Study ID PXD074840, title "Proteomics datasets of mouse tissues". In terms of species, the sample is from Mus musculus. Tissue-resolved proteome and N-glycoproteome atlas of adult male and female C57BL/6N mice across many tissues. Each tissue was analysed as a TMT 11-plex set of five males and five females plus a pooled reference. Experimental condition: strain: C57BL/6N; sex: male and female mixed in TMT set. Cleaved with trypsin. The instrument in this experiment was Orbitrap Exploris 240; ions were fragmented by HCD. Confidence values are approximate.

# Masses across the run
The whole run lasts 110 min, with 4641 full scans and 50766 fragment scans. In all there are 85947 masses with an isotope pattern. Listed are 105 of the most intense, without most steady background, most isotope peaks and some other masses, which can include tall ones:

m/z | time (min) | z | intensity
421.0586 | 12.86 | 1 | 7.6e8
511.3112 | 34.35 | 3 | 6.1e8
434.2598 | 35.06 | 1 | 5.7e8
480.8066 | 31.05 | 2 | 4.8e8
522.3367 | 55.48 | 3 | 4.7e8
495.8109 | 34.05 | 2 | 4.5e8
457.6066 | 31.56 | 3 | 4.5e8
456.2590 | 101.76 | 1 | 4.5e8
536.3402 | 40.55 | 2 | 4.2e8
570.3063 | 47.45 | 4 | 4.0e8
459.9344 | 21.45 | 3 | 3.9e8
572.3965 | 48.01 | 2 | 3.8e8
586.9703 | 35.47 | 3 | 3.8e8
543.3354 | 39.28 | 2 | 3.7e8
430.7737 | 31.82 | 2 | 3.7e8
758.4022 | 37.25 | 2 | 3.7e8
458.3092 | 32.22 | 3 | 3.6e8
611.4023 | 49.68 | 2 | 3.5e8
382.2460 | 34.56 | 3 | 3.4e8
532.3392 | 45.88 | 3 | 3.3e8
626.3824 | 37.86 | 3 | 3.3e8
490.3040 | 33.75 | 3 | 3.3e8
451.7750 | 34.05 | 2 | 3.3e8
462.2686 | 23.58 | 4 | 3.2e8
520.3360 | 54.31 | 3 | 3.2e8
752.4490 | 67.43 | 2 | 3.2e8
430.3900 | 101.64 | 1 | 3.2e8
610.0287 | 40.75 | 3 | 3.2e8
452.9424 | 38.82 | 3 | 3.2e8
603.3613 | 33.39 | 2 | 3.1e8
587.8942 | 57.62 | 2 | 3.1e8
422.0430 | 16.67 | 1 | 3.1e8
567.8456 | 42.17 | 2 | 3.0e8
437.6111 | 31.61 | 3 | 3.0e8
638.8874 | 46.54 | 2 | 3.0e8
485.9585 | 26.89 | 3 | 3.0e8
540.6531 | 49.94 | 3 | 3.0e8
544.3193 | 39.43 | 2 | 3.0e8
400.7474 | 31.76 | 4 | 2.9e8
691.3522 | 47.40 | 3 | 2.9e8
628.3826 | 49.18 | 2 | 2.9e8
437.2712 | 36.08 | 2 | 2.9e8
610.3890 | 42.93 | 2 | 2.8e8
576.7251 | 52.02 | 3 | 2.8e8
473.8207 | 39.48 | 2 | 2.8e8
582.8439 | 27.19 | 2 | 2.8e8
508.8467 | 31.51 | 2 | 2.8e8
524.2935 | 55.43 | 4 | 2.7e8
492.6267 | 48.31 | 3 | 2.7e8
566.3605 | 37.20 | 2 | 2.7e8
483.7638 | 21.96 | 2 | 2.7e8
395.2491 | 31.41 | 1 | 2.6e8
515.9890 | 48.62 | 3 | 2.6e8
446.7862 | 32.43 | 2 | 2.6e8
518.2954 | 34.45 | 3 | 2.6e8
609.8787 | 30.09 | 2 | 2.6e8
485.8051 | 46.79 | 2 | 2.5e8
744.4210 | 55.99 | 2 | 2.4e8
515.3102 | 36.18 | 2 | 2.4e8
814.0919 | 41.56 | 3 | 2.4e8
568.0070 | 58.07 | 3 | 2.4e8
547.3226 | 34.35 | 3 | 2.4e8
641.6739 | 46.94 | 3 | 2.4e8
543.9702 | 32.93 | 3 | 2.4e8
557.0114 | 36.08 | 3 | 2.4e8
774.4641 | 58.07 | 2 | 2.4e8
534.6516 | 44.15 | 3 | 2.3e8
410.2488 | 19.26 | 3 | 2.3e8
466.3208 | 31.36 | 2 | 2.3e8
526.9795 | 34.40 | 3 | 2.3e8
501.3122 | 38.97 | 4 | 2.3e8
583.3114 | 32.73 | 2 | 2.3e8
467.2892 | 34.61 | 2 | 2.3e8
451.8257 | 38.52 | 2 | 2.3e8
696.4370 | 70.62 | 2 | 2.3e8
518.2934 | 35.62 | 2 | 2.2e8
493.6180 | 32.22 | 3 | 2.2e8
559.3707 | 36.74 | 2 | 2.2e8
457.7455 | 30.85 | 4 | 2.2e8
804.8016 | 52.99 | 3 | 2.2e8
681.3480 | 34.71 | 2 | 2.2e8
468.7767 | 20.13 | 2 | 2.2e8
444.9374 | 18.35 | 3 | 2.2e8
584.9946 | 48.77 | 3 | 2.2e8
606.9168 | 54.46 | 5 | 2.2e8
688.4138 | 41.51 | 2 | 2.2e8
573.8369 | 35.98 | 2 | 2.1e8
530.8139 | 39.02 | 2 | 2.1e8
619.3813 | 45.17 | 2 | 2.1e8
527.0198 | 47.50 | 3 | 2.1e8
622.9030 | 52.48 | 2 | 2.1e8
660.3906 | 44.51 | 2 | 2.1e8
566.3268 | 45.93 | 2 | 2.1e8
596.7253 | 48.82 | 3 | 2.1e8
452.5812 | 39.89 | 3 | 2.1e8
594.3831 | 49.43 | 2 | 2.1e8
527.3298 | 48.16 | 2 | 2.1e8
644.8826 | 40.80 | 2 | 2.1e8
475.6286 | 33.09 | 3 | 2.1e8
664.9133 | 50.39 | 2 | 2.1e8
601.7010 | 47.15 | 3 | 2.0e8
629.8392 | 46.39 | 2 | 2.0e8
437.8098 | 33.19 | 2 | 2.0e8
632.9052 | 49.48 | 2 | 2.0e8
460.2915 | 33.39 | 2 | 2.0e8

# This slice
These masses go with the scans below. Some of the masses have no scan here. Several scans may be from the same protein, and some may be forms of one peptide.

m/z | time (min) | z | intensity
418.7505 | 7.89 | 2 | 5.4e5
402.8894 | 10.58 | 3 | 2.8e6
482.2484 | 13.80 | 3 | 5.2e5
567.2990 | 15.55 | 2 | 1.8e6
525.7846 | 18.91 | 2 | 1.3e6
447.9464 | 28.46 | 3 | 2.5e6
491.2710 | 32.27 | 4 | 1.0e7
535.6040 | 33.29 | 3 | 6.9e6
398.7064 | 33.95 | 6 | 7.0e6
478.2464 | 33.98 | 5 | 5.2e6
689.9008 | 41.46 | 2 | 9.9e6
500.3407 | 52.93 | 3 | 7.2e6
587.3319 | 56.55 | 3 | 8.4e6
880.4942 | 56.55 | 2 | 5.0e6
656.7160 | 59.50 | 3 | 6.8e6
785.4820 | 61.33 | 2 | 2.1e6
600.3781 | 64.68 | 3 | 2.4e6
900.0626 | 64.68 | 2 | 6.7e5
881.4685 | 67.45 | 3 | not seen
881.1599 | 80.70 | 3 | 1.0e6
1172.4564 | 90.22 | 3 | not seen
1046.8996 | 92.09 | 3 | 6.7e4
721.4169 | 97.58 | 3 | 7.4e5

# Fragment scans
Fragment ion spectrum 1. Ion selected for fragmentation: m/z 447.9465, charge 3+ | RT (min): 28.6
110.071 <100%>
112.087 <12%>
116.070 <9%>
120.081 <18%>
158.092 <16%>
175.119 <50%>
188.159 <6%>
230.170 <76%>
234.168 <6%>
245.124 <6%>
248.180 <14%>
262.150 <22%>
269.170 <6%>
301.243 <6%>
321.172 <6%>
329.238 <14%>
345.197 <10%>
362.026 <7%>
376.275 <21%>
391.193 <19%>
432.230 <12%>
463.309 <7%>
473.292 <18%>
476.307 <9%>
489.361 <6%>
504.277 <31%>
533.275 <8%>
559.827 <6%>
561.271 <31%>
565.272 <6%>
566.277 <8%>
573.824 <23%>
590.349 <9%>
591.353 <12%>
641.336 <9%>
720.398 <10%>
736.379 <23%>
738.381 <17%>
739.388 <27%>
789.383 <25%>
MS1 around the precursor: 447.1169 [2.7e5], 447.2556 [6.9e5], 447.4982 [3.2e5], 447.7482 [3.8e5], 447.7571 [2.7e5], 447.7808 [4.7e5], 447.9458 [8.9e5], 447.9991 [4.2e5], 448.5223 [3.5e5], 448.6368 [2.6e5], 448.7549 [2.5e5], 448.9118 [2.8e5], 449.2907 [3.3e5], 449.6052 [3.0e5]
Annotation: y1 (376.275), b3 2+ (269.170), H immonium (110.071), intact tag (230.170)
Proposed peptides: {"[TMT6plex]-LGHSVTAAK[TMT6plex]": "90%"}
Source protein: Sideroflexin-3 (Sfxn3, Q91V61)

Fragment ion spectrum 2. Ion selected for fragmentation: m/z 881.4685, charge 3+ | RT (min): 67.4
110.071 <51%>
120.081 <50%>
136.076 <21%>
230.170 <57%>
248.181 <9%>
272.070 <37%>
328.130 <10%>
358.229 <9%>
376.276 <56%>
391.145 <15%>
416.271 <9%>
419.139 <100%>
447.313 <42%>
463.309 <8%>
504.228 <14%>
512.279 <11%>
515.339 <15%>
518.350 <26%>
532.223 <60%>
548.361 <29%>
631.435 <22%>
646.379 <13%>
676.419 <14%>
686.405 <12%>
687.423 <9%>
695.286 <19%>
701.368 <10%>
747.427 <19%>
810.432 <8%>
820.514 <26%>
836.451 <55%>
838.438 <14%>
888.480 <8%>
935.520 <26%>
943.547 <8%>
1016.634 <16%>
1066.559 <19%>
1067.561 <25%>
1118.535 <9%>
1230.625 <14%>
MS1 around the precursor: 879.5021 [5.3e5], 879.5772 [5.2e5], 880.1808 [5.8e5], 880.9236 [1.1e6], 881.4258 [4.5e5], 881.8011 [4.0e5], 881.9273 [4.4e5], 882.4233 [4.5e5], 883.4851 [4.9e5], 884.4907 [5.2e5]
Annotation: y1 (376.276), y2 (447.313), y3 (518.350), y4 (631.435), b1 (358.229), b4 (686.405), b6 (888.480), b8 (1118.535), H immonium (110.071), intact tag (230.170)
Proposed peptides: {"[TMT6plex]-QISQMADDTVAELDQHLAAK[TMT6plex]": "90%"}
Source protein: Ribosome-recycling factor, mitochondrial (Mrrf, Q9D6S7)

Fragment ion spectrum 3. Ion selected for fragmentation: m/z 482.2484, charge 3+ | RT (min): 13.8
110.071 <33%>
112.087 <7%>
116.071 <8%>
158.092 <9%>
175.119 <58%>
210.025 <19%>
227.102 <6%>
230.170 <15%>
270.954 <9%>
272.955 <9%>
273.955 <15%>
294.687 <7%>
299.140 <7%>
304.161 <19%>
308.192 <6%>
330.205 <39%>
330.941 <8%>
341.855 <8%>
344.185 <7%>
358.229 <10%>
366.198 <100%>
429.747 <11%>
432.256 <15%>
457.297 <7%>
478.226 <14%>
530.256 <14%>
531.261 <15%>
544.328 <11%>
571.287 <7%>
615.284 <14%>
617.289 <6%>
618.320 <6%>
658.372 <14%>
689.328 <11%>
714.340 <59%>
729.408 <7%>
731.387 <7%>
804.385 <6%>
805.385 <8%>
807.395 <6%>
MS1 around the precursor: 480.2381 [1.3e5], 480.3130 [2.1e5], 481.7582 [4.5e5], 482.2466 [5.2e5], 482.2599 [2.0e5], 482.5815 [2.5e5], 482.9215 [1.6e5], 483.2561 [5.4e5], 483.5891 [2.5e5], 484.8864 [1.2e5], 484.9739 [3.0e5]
Annotation: y1 (175.119), y4 (478.226), y5 (615.284), b2 (358.229), b3 (457.297), b4 (544.328), b5 (658.372), b6 (729.408), y1-NH3 (158.092), y5-H2O 2+ (299.140), H immonium (110.071), R-NH3 immonium (112.087), intact tag (230.170)
Proposed peptides: {"[TMT6plex]-GAVSNATHTSDR": "99%"}
Source protein: Breast cancer anti-estrogen resistance protein 1 (Bcar1, Q61140)

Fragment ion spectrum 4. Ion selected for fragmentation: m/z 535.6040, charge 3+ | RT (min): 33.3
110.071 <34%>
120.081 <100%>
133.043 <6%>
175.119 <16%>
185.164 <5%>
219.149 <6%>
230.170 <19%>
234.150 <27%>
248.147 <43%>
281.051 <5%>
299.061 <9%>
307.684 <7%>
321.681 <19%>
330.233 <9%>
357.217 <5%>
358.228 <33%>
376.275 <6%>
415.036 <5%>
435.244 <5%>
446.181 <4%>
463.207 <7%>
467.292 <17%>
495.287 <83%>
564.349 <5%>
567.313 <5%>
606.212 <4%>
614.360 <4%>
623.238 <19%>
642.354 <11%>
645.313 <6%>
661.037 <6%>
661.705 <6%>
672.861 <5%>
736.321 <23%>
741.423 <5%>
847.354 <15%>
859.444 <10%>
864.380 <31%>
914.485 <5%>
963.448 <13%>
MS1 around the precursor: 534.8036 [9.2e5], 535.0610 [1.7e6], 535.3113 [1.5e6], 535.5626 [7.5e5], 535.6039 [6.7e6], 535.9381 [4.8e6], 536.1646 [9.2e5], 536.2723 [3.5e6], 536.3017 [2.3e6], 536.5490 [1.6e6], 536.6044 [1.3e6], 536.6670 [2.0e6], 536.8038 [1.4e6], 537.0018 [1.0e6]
Annotation: y1 (175.119), y3 (463.207), y4 (623.238), y5 (736.321), y6 (864.380), y7 (963.448), b2 (358.228), b3 (495.287), b3 2+ (248.147), b4 (642.354), b4 2+ (321.681), b5 (741.423), b6 2+ (435.244), y3-NH3 (446.181), y4-NH3 (606.212), y6-NH3 (847.354), a2 (330.233), a3 (467.292), a4 (614.360), H immonium (110.071), F immonium (120.081), C(cam) immonium (133.043), intact tag (230.170)
Proposed peptides: {"[TMT6plex]-GAHFVQLC[Carbamidomethyl]C[Carbamidomethyl]QR": "99%"}
Source protein: Methylcrotonoyl-CoA carboxylase beta chain, mitochondrial (Mccc2, Q3ULD5)

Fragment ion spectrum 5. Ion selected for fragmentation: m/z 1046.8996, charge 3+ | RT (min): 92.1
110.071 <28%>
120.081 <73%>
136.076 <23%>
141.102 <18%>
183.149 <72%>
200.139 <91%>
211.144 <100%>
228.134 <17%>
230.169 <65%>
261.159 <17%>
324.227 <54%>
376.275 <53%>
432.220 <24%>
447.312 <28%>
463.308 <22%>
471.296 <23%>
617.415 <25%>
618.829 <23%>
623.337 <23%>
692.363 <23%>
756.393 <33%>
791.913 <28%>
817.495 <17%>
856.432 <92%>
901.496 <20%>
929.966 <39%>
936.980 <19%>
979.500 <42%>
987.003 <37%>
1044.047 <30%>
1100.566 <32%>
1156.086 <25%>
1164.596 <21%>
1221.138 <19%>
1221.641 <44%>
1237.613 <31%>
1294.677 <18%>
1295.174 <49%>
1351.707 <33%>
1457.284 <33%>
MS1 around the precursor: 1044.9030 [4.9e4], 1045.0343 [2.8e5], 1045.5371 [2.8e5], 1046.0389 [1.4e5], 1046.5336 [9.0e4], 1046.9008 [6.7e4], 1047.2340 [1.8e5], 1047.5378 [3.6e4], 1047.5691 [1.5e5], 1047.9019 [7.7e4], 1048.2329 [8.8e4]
Annotation: y1 (376.275), y2 (447.312), y4 (617.415), y6 (817.495), y16 2+ (987.003), y18 2+ (1100.566), y19 2+ (1164.596), y20 2+ (1221.138), y21 2+ (1294.677), b2 (228.134), y19-NH3 2+ (1156.086), a2 (200.139), IPL internal (324.227), PLLF internal (471.296), F immonium (120.081), Y immonium (136.076), intact tag (230.169), y20 2+ 13C (1221.641), y21 2+ 13C (1295.174)
Proposed peptides: {"NIPLLFLQNITGFMVGRDYEAEGIAK[TMT6plex]": "90%"}
Source protein: Methylcrotonoyl-CoA carboxylase beta chain, mitochondrial (Mccc2, Q3ULD5)

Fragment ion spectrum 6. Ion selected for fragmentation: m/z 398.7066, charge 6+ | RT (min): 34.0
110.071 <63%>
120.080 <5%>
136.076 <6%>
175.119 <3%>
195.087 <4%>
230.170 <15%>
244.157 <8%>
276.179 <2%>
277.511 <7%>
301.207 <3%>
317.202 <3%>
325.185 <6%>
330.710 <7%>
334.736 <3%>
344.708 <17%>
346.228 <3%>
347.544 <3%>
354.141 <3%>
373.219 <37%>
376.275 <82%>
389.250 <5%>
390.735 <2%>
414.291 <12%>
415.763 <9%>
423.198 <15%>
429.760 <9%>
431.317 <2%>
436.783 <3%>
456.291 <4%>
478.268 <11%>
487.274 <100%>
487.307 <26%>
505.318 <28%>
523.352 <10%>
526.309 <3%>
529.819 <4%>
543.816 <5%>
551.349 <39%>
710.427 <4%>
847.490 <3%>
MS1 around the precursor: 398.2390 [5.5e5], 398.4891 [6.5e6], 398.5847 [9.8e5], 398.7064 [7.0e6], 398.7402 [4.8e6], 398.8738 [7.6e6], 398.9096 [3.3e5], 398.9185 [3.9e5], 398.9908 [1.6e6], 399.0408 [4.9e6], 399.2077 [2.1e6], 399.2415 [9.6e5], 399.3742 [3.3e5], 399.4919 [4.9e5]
Annotation: y1 (175.119), y3 (389.250), y4 (526.309), y6 (710.427), y7 (847.490), b1 (317.202), a2 (346.228), H immonium (110.071), Y immonium (136.076), intact tag (230.170)
Proposed peptides: {"[TMT6plex]-SGVTDHYALDDHHALHLTR": "90%"}
Source protein: Methylcrotonoyl-CoA carboxylase beta chain, mitochondrial (Mccc2, Q3ULD5)

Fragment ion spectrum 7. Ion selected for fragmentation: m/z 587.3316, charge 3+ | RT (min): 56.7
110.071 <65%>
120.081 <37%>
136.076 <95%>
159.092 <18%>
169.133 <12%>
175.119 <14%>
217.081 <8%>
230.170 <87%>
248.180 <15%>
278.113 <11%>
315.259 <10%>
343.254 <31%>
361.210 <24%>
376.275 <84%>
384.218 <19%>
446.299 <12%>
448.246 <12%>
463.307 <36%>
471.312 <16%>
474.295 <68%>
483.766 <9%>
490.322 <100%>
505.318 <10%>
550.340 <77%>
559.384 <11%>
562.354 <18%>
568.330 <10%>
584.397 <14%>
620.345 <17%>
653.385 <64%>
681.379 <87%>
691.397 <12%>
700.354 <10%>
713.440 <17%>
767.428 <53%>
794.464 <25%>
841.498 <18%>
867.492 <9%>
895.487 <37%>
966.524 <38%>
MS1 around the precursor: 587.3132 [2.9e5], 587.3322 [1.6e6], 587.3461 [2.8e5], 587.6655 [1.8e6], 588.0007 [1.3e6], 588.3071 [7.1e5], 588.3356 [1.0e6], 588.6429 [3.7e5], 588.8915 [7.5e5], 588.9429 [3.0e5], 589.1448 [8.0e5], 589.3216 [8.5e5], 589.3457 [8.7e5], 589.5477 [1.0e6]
Annotation: y1 (376.275), y2 (463.307), y3 (550.340), y4 (681.379), y5 (794.464), b1 (343.254), b2 (490.322), b3 (653.385), b4 (767.428), b5 (895.487), b6 (966.524), a1 (315.259), a5 (867.492), YN internal (278.113), F immonium (120.081), Y immonium (136.076), intact tag (230.170)
Proposed peptides: {"[TMT6plex]-IFYNQAIMSSK[TMT6plex]": "99%"}
Source protein: Methylcrotonoyl-CoA carboxylase beta chain, mitochondrial (Mccc2, Q3ULD5)

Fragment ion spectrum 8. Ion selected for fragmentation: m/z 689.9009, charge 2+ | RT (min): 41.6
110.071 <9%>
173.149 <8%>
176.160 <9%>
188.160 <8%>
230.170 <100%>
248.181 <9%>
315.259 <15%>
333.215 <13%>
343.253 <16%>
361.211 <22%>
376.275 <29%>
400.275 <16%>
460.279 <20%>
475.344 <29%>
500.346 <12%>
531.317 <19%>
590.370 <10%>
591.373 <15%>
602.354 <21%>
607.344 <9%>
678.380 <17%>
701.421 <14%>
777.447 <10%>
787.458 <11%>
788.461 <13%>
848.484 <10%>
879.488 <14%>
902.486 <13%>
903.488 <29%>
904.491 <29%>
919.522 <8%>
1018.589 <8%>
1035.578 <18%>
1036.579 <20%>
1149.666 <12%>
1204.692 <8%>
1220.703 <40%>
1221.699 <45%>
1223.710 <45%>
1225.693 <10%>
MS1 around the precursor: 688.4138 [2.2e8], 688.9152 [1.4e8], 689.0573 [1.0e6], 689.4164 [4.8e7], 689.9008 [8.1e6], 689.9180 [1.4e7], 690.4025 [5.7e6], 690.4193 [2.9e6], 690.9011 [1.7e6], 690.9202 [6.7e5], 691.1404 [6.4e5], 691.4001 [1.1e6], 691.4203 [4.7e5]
Annotation: y1 (376.275), y3 (607.344), y4 (678.380), y5 (777.447), y6 (848.484), y7 (919.522), y8 (1018.589), b1 (361.211), b2 (460.279), b3 (531.317), b4 (602.354), b5 (701.421), a1 (333.215), intact tag (230.170)
Proposed peptides: {"[TMT6plex]-MVAAVAC[Carbamidomethyl]AK[TMT6plex]": "99%"}
Source protein: Methylcrotonoyl-CoA carboxylase beta chain, mitochondrial (Mccc2, Q3ULD5)

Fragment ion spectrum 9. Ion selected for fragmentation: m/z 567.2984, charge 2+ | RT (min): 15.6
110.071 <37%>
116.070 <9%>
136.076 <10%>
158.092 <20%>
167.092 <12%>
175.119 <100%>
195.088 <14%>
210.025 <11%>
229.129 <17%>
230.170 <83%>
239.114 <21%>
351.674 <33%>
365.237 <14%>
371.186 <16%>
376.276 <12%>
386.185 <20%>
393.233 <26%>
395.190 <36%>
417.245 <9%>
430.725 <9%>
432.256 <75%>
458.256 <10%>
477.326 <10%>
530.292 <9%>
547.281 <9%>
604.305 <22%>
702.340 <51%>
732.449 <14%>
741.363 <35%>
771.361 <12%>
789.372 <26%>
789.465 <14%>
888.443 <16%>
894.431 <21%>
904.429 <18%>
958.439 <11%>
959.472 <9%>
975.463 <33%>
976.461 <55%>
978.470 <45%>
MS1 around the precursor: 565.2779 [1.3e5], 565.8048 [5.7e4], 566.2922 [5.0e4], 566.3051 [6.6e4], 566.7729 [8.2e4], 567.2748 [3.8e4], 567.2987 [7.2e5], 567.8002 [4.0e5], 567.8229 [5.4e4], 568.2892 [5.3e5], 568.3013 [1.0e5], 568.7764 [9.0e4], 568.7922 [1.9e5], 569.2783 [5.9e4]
Annotation: y1 (175.119), y4 (432.256), y5 (547.281), y6 (604.305), y7 (741.363), y7 2+ (371.186), b1 (393.233), b2 (530.292), b4 (702.340), b4 2+ (351.674), b5 (789.372), b5 2+ (395.190), b6 (888.443), b7 (959.472), y1-NH3 (158.092), y2-NH3 (229.129), b5-H2O (771.361), b5-H2O 2+ (386.185), a1 (365.237), HG-CO internal (167.092), HG internal (195.088), H immonium (110.071), Y immonium (136.076), intact tag (230.170)
Proposed peptides: {"[TMT6plex]-YHGDSVAR": "99%"}
Source protein: Methylcrotonoyl-CoA carboxylase beta chain, mitochondrial (Mccc2, Q3ULD5)

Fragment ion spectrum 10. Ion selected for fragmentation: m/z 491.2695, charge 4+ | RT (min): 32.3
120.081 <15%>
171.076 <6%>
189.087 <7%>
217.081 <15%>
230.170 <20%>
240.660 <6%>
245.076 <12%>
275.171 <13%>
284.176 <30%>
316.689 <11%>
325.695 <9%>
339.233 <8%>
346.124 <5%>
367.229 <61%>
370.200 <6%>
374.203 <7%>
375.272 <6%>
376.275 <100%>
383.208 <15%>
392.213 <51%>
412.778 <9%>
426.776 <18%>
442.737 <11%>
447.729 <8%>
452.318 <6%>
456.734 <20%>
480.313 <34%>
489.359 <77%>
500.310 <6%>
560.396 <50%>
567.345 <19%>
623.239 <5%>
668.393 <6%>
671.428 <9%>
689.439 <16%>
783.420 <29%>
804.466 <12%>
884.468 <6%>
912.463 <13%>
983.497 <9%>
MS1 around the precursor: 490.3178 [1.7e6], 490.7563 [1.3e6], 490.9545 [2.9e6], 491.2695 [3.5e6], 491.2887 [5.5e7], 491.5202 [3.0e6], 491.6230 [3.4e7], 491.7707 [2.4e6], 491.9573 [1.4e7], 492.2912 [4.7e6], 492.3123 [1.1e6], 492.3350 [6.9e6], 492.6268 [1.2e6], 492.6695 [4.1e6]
Compared with scan 4, this peptide measures about 357.26 Da heavier. The peaks in common include scan 4's y4. Shifted by that mass, divided by the ion's charge: that scan's b3 2+ to 426.776 (b4 2+ here), b4 2+ to 500.310 (b5 2+ here).
Annotation: y4 (623.239), b4 2+ (426.776), b5 2+ (500.310), F immonium (120.081), intact tag (230.170)
Proposed peptides: {"[TMT6plex]-K[TMT6plex]GAHFVQLC[Carbamidomethyl]C[Carbamidomethyl]QR": "90%"}
Source protein: Methylcrotonoyl-CoA carboxylase beta chain, mitochondrial (Mccc2, Q3ULD5)
Likely also present: [TMT6plex]-HISTDEALK[TMT6plex]/3 at m/z 491.29, with y1 (376.275), b2 (480.313), y2 (489.359), y3 (560.396), b3 (567.345), b4 (668.393), y4 (689.439), b5 (783.420), y5 (804.466), b6 (912.463), b7 (983.497)

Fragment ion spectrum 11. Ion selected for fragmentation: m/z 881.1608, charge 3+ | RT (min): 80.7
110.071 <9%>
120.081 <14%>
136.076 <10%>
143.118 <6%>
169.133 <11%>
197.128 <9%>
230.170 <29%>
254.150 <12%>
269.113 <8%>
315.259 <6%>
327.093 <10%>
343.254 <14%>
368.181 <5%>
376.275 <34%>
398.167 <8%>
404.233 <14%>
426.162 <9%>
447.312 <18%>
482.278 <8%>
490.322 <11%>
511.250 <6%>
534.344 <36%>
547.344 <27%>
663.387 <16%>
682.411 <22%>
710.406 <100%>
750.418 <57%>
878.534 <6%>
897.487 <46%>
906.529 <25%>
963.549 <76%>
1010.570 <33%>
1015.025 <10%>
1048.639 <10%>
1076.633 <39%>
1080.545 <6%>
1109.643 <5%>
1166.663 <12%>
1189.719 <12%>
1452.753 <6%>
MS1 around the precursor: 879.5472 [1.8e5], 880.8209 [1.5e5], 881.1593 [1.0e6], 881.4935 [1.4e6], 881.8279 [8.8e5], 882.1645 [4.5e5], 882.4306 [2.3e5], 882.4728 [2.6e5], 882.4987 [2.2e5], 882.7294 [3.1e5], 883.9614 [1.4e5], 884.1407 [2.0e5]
Annotation: y1 (376.275), y2 (447.312), y3 (534.344), y4 (663.387), y5 (750.418), y6 (897.487), y7 (1010.570), y8 (1109.643), y9 (1166.663), y12 (1452.753), b1 (343.254), b2 (490.322), b3 (547.344), b4 (710.406), b6 (906.529), b7 (963.549), b8 (1076.633), b9 (1189.719), a1 (315.259), a4 (682.411), a6 (878.534), a8 (1048.639), PV-CO internal (169.133), PV internal (197.128), PVG internal (254.150), F immonium (120.081), Y immonium (136.076), intact tag (230.170)
Proposed peptides: {"[TMT6plex]-IFGYPVGIIGNN[Deamidated]GVLFSESAK[TMT6plex]": "80%", "[TMT6plex]-IFGYPVGIIGN[Deamidated]NGVLFSESAK[TMT6plex]": "15%"}
These differ only in where the modification sits.
Source protein: Methylcrotonoyl-CoA carboxylase beta chain, mitochondrial (Mccc2, Q3ULD5)

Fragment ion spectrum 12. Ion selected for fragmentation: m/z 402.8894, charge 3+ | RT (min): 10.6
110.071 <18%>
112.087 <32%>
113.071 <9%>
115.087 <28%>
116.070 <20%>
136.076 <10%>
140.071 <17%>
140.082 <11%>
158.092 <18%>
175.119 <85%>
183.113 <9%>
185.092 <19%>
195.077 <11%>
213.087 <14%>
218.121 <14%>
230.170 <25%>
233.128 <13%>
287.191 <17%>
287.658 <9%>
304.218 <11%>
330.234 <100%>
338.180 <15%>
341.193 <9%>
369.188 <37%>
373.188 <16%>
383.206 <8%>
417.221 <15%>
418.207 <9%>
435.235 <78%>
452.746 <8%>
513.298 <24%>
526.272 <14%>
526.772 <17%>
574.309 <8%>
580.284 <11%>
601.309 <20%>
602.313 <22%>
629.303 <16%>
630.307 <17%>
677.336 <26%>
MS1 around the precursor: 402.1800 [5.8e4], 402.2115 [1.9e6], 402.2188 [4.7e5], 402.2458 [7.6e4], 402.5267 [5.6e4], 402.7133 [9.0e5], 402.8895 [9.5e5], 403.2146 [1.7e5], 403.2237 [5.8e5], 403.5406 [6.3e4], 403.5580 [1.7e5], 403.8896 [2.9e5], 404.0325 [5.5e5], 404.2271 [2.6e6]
Annotation: y1 (175.119), y3 (417.221), y4 (580.284), y5 (677.336), b1 (287.191), b6 2+ (452.746), y1-NH3 (158.092), b3-NH3 (513.298), SRP internal (341.193), R-NH3 immonium (112.087), Y immonium (136.076), intact tag (230.170)
Proposed peptides: {"[TMT6plex]-GSRPYNQR": "99%"}
Source protein: Plasmolipin (Pllp, Q9DCU2)

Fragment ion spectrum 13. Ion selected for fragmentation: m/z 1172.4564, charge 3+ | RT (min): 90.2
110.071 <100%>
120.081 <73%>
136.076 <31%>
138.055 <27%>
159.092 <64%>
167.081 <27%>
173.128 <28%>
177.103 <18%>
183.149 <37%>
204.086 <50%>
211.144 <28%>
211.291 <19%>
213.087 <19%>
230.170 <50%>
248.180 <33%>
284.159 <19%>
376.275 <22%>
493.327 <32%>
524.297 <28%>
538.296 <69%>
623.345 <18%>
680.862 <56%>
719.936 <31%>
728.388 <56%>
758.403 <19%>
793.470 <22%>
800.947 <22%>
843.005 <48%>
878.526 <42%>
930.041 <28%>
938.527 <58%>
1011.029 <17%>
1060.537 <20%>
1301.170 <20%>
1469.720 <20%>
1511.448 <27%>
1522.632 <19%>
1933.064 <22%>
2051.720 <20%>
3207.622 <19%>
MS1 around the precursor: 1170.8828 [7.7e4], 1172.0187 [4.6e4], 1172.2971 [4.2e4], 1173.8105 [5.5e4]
Annotation: nothing assigned
Proposed peptides: unknown

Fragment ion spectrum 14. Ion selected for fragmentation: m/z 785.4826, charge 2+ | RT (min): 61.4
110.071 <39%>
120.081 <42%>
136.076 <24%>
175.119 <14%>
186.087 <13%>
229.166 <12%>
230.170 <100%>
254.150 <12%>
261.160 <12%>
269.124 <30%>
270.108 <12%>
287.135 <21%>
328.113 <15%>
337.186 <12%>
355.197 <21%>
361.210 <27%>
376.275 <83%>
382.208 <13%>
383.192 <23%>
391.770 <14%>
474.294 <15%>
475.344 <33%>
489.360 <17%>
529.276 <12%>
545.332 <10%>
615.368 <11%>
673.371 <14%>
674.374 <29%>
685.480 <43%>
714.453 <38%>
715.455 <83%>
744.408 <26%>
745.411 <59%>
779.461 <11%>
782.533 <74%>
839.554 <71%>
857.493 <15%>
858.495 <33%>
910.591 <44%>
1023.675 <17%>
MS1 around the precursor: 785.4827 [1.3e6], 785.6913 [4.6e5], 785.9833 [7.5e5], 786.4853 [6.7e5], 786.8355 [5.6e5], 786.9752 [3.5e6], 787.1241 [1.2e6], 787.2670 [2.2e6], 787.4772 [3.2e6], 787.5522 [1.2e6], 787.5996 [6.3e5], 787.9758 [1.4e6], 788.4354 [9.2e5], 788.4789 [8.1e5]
Annotation: y1 (376.275), y2 (475.344), y4 (685.480), y5 (782.533), y6 (839.554), y7 (910.591), y8 (1023.675), b2 (186.087), b3 (287.135), b3-H2O (269.124), b3-NH3 (270.108), b4-H2O (382.208), b4-NH3 (383.192), b5-H2O (529.276), IF internal (261.160), F immonium (120.081), intact tag (230.170)
Proposed peptides: {"QGTIFLAGPPLVK[TMT6plex]": "99%"}
Source protein: Methylcrotonoyl-CoA carboxylase beta chain, mitochondrial (Mccc2, Q3ULD5)

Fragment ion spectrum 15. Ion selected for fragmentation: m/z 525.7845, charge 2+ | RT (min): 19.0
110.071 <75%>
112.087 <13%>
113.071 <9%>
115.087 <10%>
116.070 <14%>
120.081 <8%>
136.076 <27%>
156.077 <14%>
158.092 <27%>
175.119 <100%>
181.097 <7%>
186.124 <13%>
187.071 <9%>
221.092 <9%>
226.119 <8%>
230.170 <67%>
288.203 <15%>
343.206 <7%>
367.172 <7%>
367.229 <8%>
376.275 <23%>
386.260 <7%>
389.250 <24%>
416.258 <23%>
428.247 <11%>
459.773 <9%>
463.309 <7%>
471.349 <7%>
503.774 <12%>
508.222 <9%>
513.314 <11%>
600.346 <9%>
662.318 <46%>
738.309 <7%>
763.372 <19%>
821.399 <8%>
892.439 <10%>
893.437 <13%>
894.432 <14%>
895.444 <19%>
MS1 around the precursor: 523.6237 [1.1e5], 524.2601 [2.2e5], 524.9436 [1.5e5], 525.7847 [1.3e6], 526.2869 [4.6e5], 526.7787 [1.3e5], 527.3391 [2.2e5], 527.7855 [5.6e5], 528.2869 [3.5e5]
Annotation: y1 (175.119), y2 (288.203), y3 (389.250), b4 (662.318), b5 (763.372), y1-NH3 (158.092), R-NH3 immonium (112.087), intact tag (230.170)
Proposed peptides: {"[TMT6plex]-TSEDTIR": "90%"}
Source protein: Ribosome-recycling factor, mitochondrial (Mrrf, Q9D6S7)

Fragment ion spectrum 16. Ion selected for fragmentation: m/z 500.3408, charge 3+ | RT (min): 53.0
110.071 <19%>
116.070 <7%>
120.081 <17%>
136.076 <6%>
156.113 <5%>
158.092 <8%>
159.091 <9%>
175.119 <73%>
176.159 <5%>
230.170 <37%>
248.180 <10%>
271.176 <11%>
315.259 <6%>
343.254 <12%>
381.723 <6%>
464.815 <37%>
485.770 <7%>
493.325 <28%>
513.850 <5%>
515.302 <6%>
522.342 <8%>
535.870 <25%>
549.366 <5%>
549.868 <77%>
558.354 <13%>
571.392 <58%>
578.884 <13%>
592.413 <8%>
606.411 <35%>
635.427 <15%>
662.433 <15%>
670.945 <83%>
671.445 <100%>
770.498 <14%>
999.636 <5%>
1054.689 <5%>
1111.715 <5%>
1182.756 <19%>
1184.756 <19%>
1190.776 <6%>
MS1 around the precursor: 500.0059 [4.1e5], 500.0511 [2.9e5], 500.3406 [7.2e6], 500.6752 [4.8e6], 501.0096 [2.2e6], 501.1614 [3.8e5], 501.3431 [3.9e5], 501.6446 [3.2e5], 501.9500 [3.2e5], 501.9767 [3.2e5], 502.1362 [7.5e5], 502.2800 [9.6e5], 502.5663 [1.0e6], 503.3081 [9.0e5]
Annotation: y1 (175.119), y5 (571.392), y7 2+ (522.342), y8 2+ (578.884), b1 (343.254), b4 2+ (464.815), b5 2+ (493.325), b6 2+ (549.868), b7 2+ (606.411), y1-NH3 (158.092), y2-NH3 (271.176), a1 (315.259), intact tag (230.170)
Proposed peptides: {"[TMT6plex]-LIK[TMT6plex]DGLIIR": "99%"}
Source protein: Large ribosomal subunit protein eL19 (Rpl19, P84099)

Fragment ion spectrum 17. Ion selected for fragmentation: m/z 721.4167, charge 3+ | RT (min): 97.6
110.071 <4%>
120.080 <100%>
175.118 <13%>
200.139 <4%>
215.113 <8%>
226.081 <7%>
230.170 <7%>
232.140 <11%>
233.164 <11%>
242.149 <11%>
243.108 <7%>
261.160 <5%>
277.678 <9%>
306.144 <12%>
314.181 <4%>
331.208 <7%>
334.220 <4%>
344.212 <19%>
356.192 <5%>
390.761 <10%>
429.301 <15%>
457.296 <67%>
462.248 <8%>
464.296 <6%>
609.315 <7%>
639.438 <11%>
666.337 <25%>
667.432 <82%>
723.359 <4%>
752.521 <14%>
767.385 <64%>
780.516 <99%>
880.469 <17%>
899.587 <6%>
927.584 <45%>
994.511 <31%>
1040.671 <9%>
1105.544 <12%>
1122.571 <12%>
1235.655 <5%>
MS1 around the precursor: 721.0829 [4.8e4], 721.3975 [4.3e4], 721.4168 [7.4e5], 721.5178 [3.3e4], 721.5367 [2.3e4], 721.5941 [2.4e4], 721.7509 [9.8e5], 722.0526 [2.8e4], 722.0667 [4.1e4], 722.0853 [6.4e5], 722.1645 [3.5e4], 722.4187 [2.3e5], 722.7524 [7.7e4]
Annotation: y1 (175.118), y2 (232.140), y3 (331.208), y4 (462.248), y5 (609.315), y6 (666.337), y7 (767.385), y8 (880.469), y9 (994.511), y10 (1122.571), y11 (1235.655), b1 (344.212), b2 (457.296), b4 (667.432), b5 (780.516), b6 (927.584), b7 (1040.671), y2-NH3 (215.113), y3-NH3 (314.181), y10-NH3 (1105.544), a2 (429.301), a4 (639.438), a5 (752.521), a6 (899.587), LF-CO internal (233.164), LQ internal (242.149), QN internal (243.108), LF internal (261.160), TGF internal (306.144), LQN internal (356.192), F immonium (120.080), intact tag (230.170)
Proposed peptides: {"[TMT6plex]-NIPLLFLQNITGFMVGR": "99%"}
Source protein: Methylcrotonoyl-CoA carboxylase beta chain, mitochondrial (Mccc2, Q3ULD5)

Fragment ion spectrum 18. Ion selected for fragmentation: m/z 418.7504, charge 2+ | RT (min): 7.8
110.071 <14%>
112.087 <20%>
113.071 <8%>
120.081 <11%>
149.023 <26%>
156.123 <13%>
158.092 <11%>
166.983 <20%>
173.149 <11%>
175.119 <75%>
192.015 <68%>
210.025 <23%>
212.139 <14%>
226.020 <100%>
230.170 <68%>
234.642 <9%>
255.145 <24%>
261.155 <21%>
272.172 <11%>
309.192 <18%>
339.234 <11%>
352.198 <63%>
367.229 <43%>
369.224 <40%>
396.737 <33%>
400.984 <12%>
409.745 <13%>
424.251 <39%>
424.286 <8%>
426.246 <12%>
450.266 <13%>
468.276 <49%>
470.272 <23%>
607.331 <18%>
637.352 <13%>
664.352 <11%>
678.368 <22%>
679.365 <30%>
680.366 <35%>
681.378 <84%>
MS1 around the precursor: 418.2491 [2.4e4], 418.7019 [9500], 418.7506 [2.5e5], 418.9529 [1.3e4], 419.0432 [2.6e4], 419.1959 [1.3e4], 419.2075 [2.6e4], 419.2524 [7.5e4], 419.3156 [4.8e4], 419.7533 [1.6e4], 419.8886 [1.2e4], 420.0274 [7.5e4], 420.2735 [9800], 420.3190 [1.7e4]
Annotation: nothing assigned
Proposed peptides: no reliable match

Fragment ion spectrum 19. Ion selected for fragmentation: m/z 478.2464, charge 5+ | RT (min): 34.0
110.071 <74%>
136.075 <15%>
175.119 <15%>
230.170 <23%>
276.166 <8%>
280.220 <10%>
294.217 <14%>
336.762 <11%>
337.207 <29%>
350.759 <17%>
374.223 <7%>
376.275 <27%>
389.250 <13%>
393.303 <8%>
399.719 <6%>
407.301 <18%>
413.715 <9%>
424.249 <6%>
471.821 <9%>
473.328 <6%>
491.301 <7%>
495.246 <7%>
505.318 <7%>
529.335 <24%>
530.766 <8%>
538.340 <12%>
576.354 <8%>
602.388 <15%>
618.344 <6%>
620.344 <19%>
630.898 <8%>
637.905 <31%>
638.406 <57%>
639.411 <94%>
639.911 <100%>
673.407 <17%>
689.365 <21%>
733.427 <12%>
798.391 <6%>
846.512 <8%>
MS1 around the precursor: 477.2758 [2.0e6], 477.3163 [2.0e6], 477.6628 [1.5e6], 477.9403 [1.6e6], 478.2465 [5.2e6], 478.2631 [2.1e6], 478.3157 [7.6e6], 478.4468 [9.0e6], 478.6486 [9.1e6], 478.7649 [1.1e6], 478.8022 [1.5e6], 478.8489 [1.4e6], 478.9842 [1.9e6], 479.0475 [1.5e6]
Annotation: y1 (175.119), y2 (276.166), y3 (389.250), y7 2+ (424.249), b2 (374.223), b5 (689.365), b6 2+ (413.715), b7 2+ (495.246), b8 2+ (530.766), H immonium (110.071), Y immonium (136.075), intact tag (230.170)
Proposed peptides: {"[TMT6plex]-SGVTDHYALDDHHALHLTR": "99%"}
Source protein: Methylcrotonoyl-CoA carboxylase beta chain, mitochondrial (Mccc2, Q3ULD5)

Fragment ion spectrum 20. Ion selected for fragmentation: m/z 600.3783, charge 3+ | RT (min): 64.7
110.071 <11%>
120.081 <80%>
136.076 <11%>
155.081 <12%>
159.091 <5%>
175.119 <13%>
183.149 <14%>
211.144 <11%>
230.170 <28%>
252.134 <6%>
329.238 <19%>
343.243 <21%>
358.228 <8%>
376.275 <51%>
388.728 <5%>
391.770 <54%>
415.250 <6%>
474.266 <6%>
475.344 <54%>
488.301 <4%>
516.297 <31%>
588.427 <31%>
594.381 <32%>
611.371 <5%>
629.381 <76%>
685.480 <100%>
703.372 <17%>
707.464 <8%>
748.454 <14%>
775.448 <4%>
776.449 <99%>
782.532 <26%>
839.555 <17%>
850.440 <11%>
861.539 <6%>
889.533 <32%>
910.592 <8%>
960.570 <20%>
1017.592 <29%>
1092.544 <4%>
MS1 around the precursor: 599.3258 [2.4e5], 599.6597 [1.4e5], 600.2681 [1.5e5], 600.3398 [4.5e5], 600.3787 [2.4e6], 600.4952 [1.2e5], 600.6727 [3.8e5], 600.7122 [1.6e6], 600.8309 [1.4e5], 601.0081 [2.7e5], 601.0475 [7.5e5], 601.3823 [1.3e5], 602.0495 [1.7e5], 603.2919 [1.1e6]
Against scan 14, this peptide measures about 229.16 Da heavier. Shared peaks include that scan's y1, y2, y4, y5, y6 and y7. Moved by the same mass: that scan's b2 to 415.250, b3 to 516.297.
Annotation: y1 (376.275), y2 (475.344), y3 (588.427), y4 (685.480), y4 2+ (343.243), y5 (782.532), y5 2+ (391.770), y6 (839.555), y7 (910.592), b1 (358.228), b2 (415.250), b3 (516.297), b4 (629.381), b5 (776.449), b6 (889.533), b7 (960.570), b8 (1017.592), b4-H2O (611.371), a3 (488.301), a5 (748.454), a6 (861.539), GP internal (155.081), PL-CO internal (183.149), PL internal (211.144), GPP internal (252.134), F immonium (120.081), intact tag (230.170)
Proposed peptides: {"[TMT6plex]-QGTIFLAGPPLVK[TMT6plex]": "99%"}
Source protein: Methylcrotonoyl-CoA carboxylase beta chain, mitochondrial (Mccc2, Q3ULD5)
Likely also present: [TMT6plex]-VPPAINQFTQALDR/3 at m/z 600.34, with y1 (175.119), y4 (474.266), b4 (594.381), y6 (703.372), b5 (707.464), y7 (850.440), y9 (1092.544)

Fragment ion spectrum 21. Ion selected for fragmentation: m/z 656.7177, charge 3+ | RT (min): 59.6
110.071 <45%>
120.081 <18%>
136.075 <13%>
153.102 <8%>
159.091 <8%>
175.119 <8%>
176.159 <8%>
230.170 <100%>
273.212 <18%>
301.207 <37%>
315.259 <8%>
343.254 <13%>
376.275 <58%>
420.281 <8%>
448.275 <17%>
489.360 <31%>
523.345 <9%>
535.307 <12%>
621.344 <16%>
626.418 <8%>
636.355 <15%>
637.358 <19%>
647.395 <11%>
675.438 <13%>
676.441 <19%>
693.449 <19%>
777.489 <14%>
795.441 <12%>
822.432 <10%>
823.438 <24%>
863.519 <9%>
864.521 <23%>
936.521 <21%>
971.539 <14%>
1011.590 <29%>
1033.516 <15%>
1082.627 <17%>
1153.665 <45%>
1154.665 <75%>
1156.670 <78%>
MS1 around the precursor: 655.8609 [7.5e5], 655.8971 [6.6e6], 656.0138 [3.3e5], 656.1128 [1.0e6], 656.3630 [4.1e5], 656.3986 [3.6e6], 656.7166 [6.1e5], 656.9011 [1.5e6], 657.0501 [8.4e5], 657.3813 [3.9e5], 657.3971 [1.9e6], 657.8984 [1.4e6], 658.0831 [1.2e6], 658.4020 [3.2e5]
Annotation: y1 (376.275), y2 (489.360), y3 (626.418), b1 (343.254), b7 (1033.516), a1 (315.259), H immonium (110.071), F immonium (120.081), intact tag (230.170)
Proposed peptides: {"[TMT6plex]-LFQADNDLPVHLK[TMT6plex]": "90%"}
Source protein: Cytochrome c oxidase subunit 7A1, mitochondrial (Cox7a1, P56392)
Likely also present: [TMT6plex]-AFSTWLK[TMT6plex]/2 at m/z 655.90, with b2 (448.275), b3 (535.307), b4 (636.355), y3 (675.438), b5 (822.432), y5 (863.519)

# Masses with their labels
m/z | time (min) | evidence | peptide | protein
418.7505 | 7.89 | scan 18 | unknown | -
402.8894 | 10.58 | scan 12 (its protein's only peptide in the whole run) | [TMT6plex]-GSRPYNQR | Pllp (rests on one peptide)
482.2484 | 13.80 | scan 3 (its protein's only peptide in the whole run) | [TMT6plex]-GAVSNATHTSDR | Bcar1 (rests on one peptide)
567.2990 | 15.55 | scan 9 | [TMT6plex]-YHGDSVAR | Mccc2
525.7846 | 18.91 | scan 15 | [TMT6plex]-TSEDTIR | Mrrf
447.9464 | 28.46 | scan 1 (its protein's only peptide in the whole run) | [TMT6plex]-LGHSVTAAK[TMT6plex] | Sfxn3 (rests on one peptide)
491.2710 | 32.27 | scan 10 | [TMT6plex]-K[TMT6plex]GAHFVQLC[Carbamidomethyl]C[Carbamidomethyl]QR | Mccc2
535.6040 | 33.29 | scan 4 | [TMT6plex]-GAHFVQLC[Carbamidomethyl]C[Carbamidomethyl]QR | Mccc2
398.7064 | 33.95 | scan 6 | [TMT6plex]-SGVTDHYALDDHHALHLTR | Mccc2
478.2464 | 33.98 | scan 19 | [TMT6plex]-SGVTDHYALDDHHALHLTR | Mccc2
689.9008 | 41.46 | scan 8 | [TMT6plex]-MVAAVAC[Carbamidomethyl]AK[TMT6plex] | Mccc2
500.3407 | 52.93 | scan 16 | [TMT6plex]-LIK[TMT6plex]DGLIIR | Rpl19
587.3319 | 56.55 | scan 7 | [TMT6plex]-IFYNQAIMSSK[TMT6plex] | Mccc2
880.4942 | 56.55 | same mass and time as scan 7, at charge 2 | [TMT6plex]-IFYNQAIMSSK[TMT6plex] | Mccc2
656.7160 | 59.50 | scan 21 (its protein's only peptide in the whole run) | [TMT6plex]-LFQADNDLPVHLK[TMT6plex] | Cox7a1 (rests on one peptide)
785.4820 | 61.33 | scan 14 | QGTIFLAGPPLVK[TMT6plex] | Mccc2
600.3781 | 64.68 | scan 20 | [TMT6plex]-QGTIFLAGPPLVK[TMT6plex] | Mccc2
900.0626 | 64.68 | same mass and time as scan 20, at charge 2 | [TMT6plex]-QGTIFLAGPPLVK[TMT6plex] | Mccc2
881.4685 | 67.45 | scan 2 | [TMT6plex]-QISQMADDTVAELDQHLAAK[TMT6plex] | Mrrf
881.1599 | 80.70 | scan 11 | [TMT6plex]-IFGYPVGIIGNN[Deamidated]GVLFSESAK[TMT6plex] (site uncertain) | Mccc2
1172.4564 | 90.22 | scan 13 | unknown | -
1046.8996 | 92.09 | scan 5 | NIPLLFLQNITGFMVGRDYEAEGIAK[TMT6plex] | Mccc2
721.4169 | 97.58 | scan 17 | [TMT6plex]-NIPLLFLQNITGFMVGR | Mccc2

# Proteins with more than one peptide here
- Scans 2 and 15: 2 peptides of Ribosome-recycling factor, mitochondrial (Mrrf, Q9D6S7). These scans cover residues 226-232 and 237-256 of its 262 residues.
- Scans 4, 5, 6, 7, 8, 9, 10, 11, 14, 17, 19 and 20: 10 peptides of Methylcrotonoyl-CoA carboxylase beta chain, mitochondrial (Mccc2, Q3ULD5). These scans cover residues 23-30, 194-204, 236-248, 270-288, 362-420 and 425-433 of its 563 residues.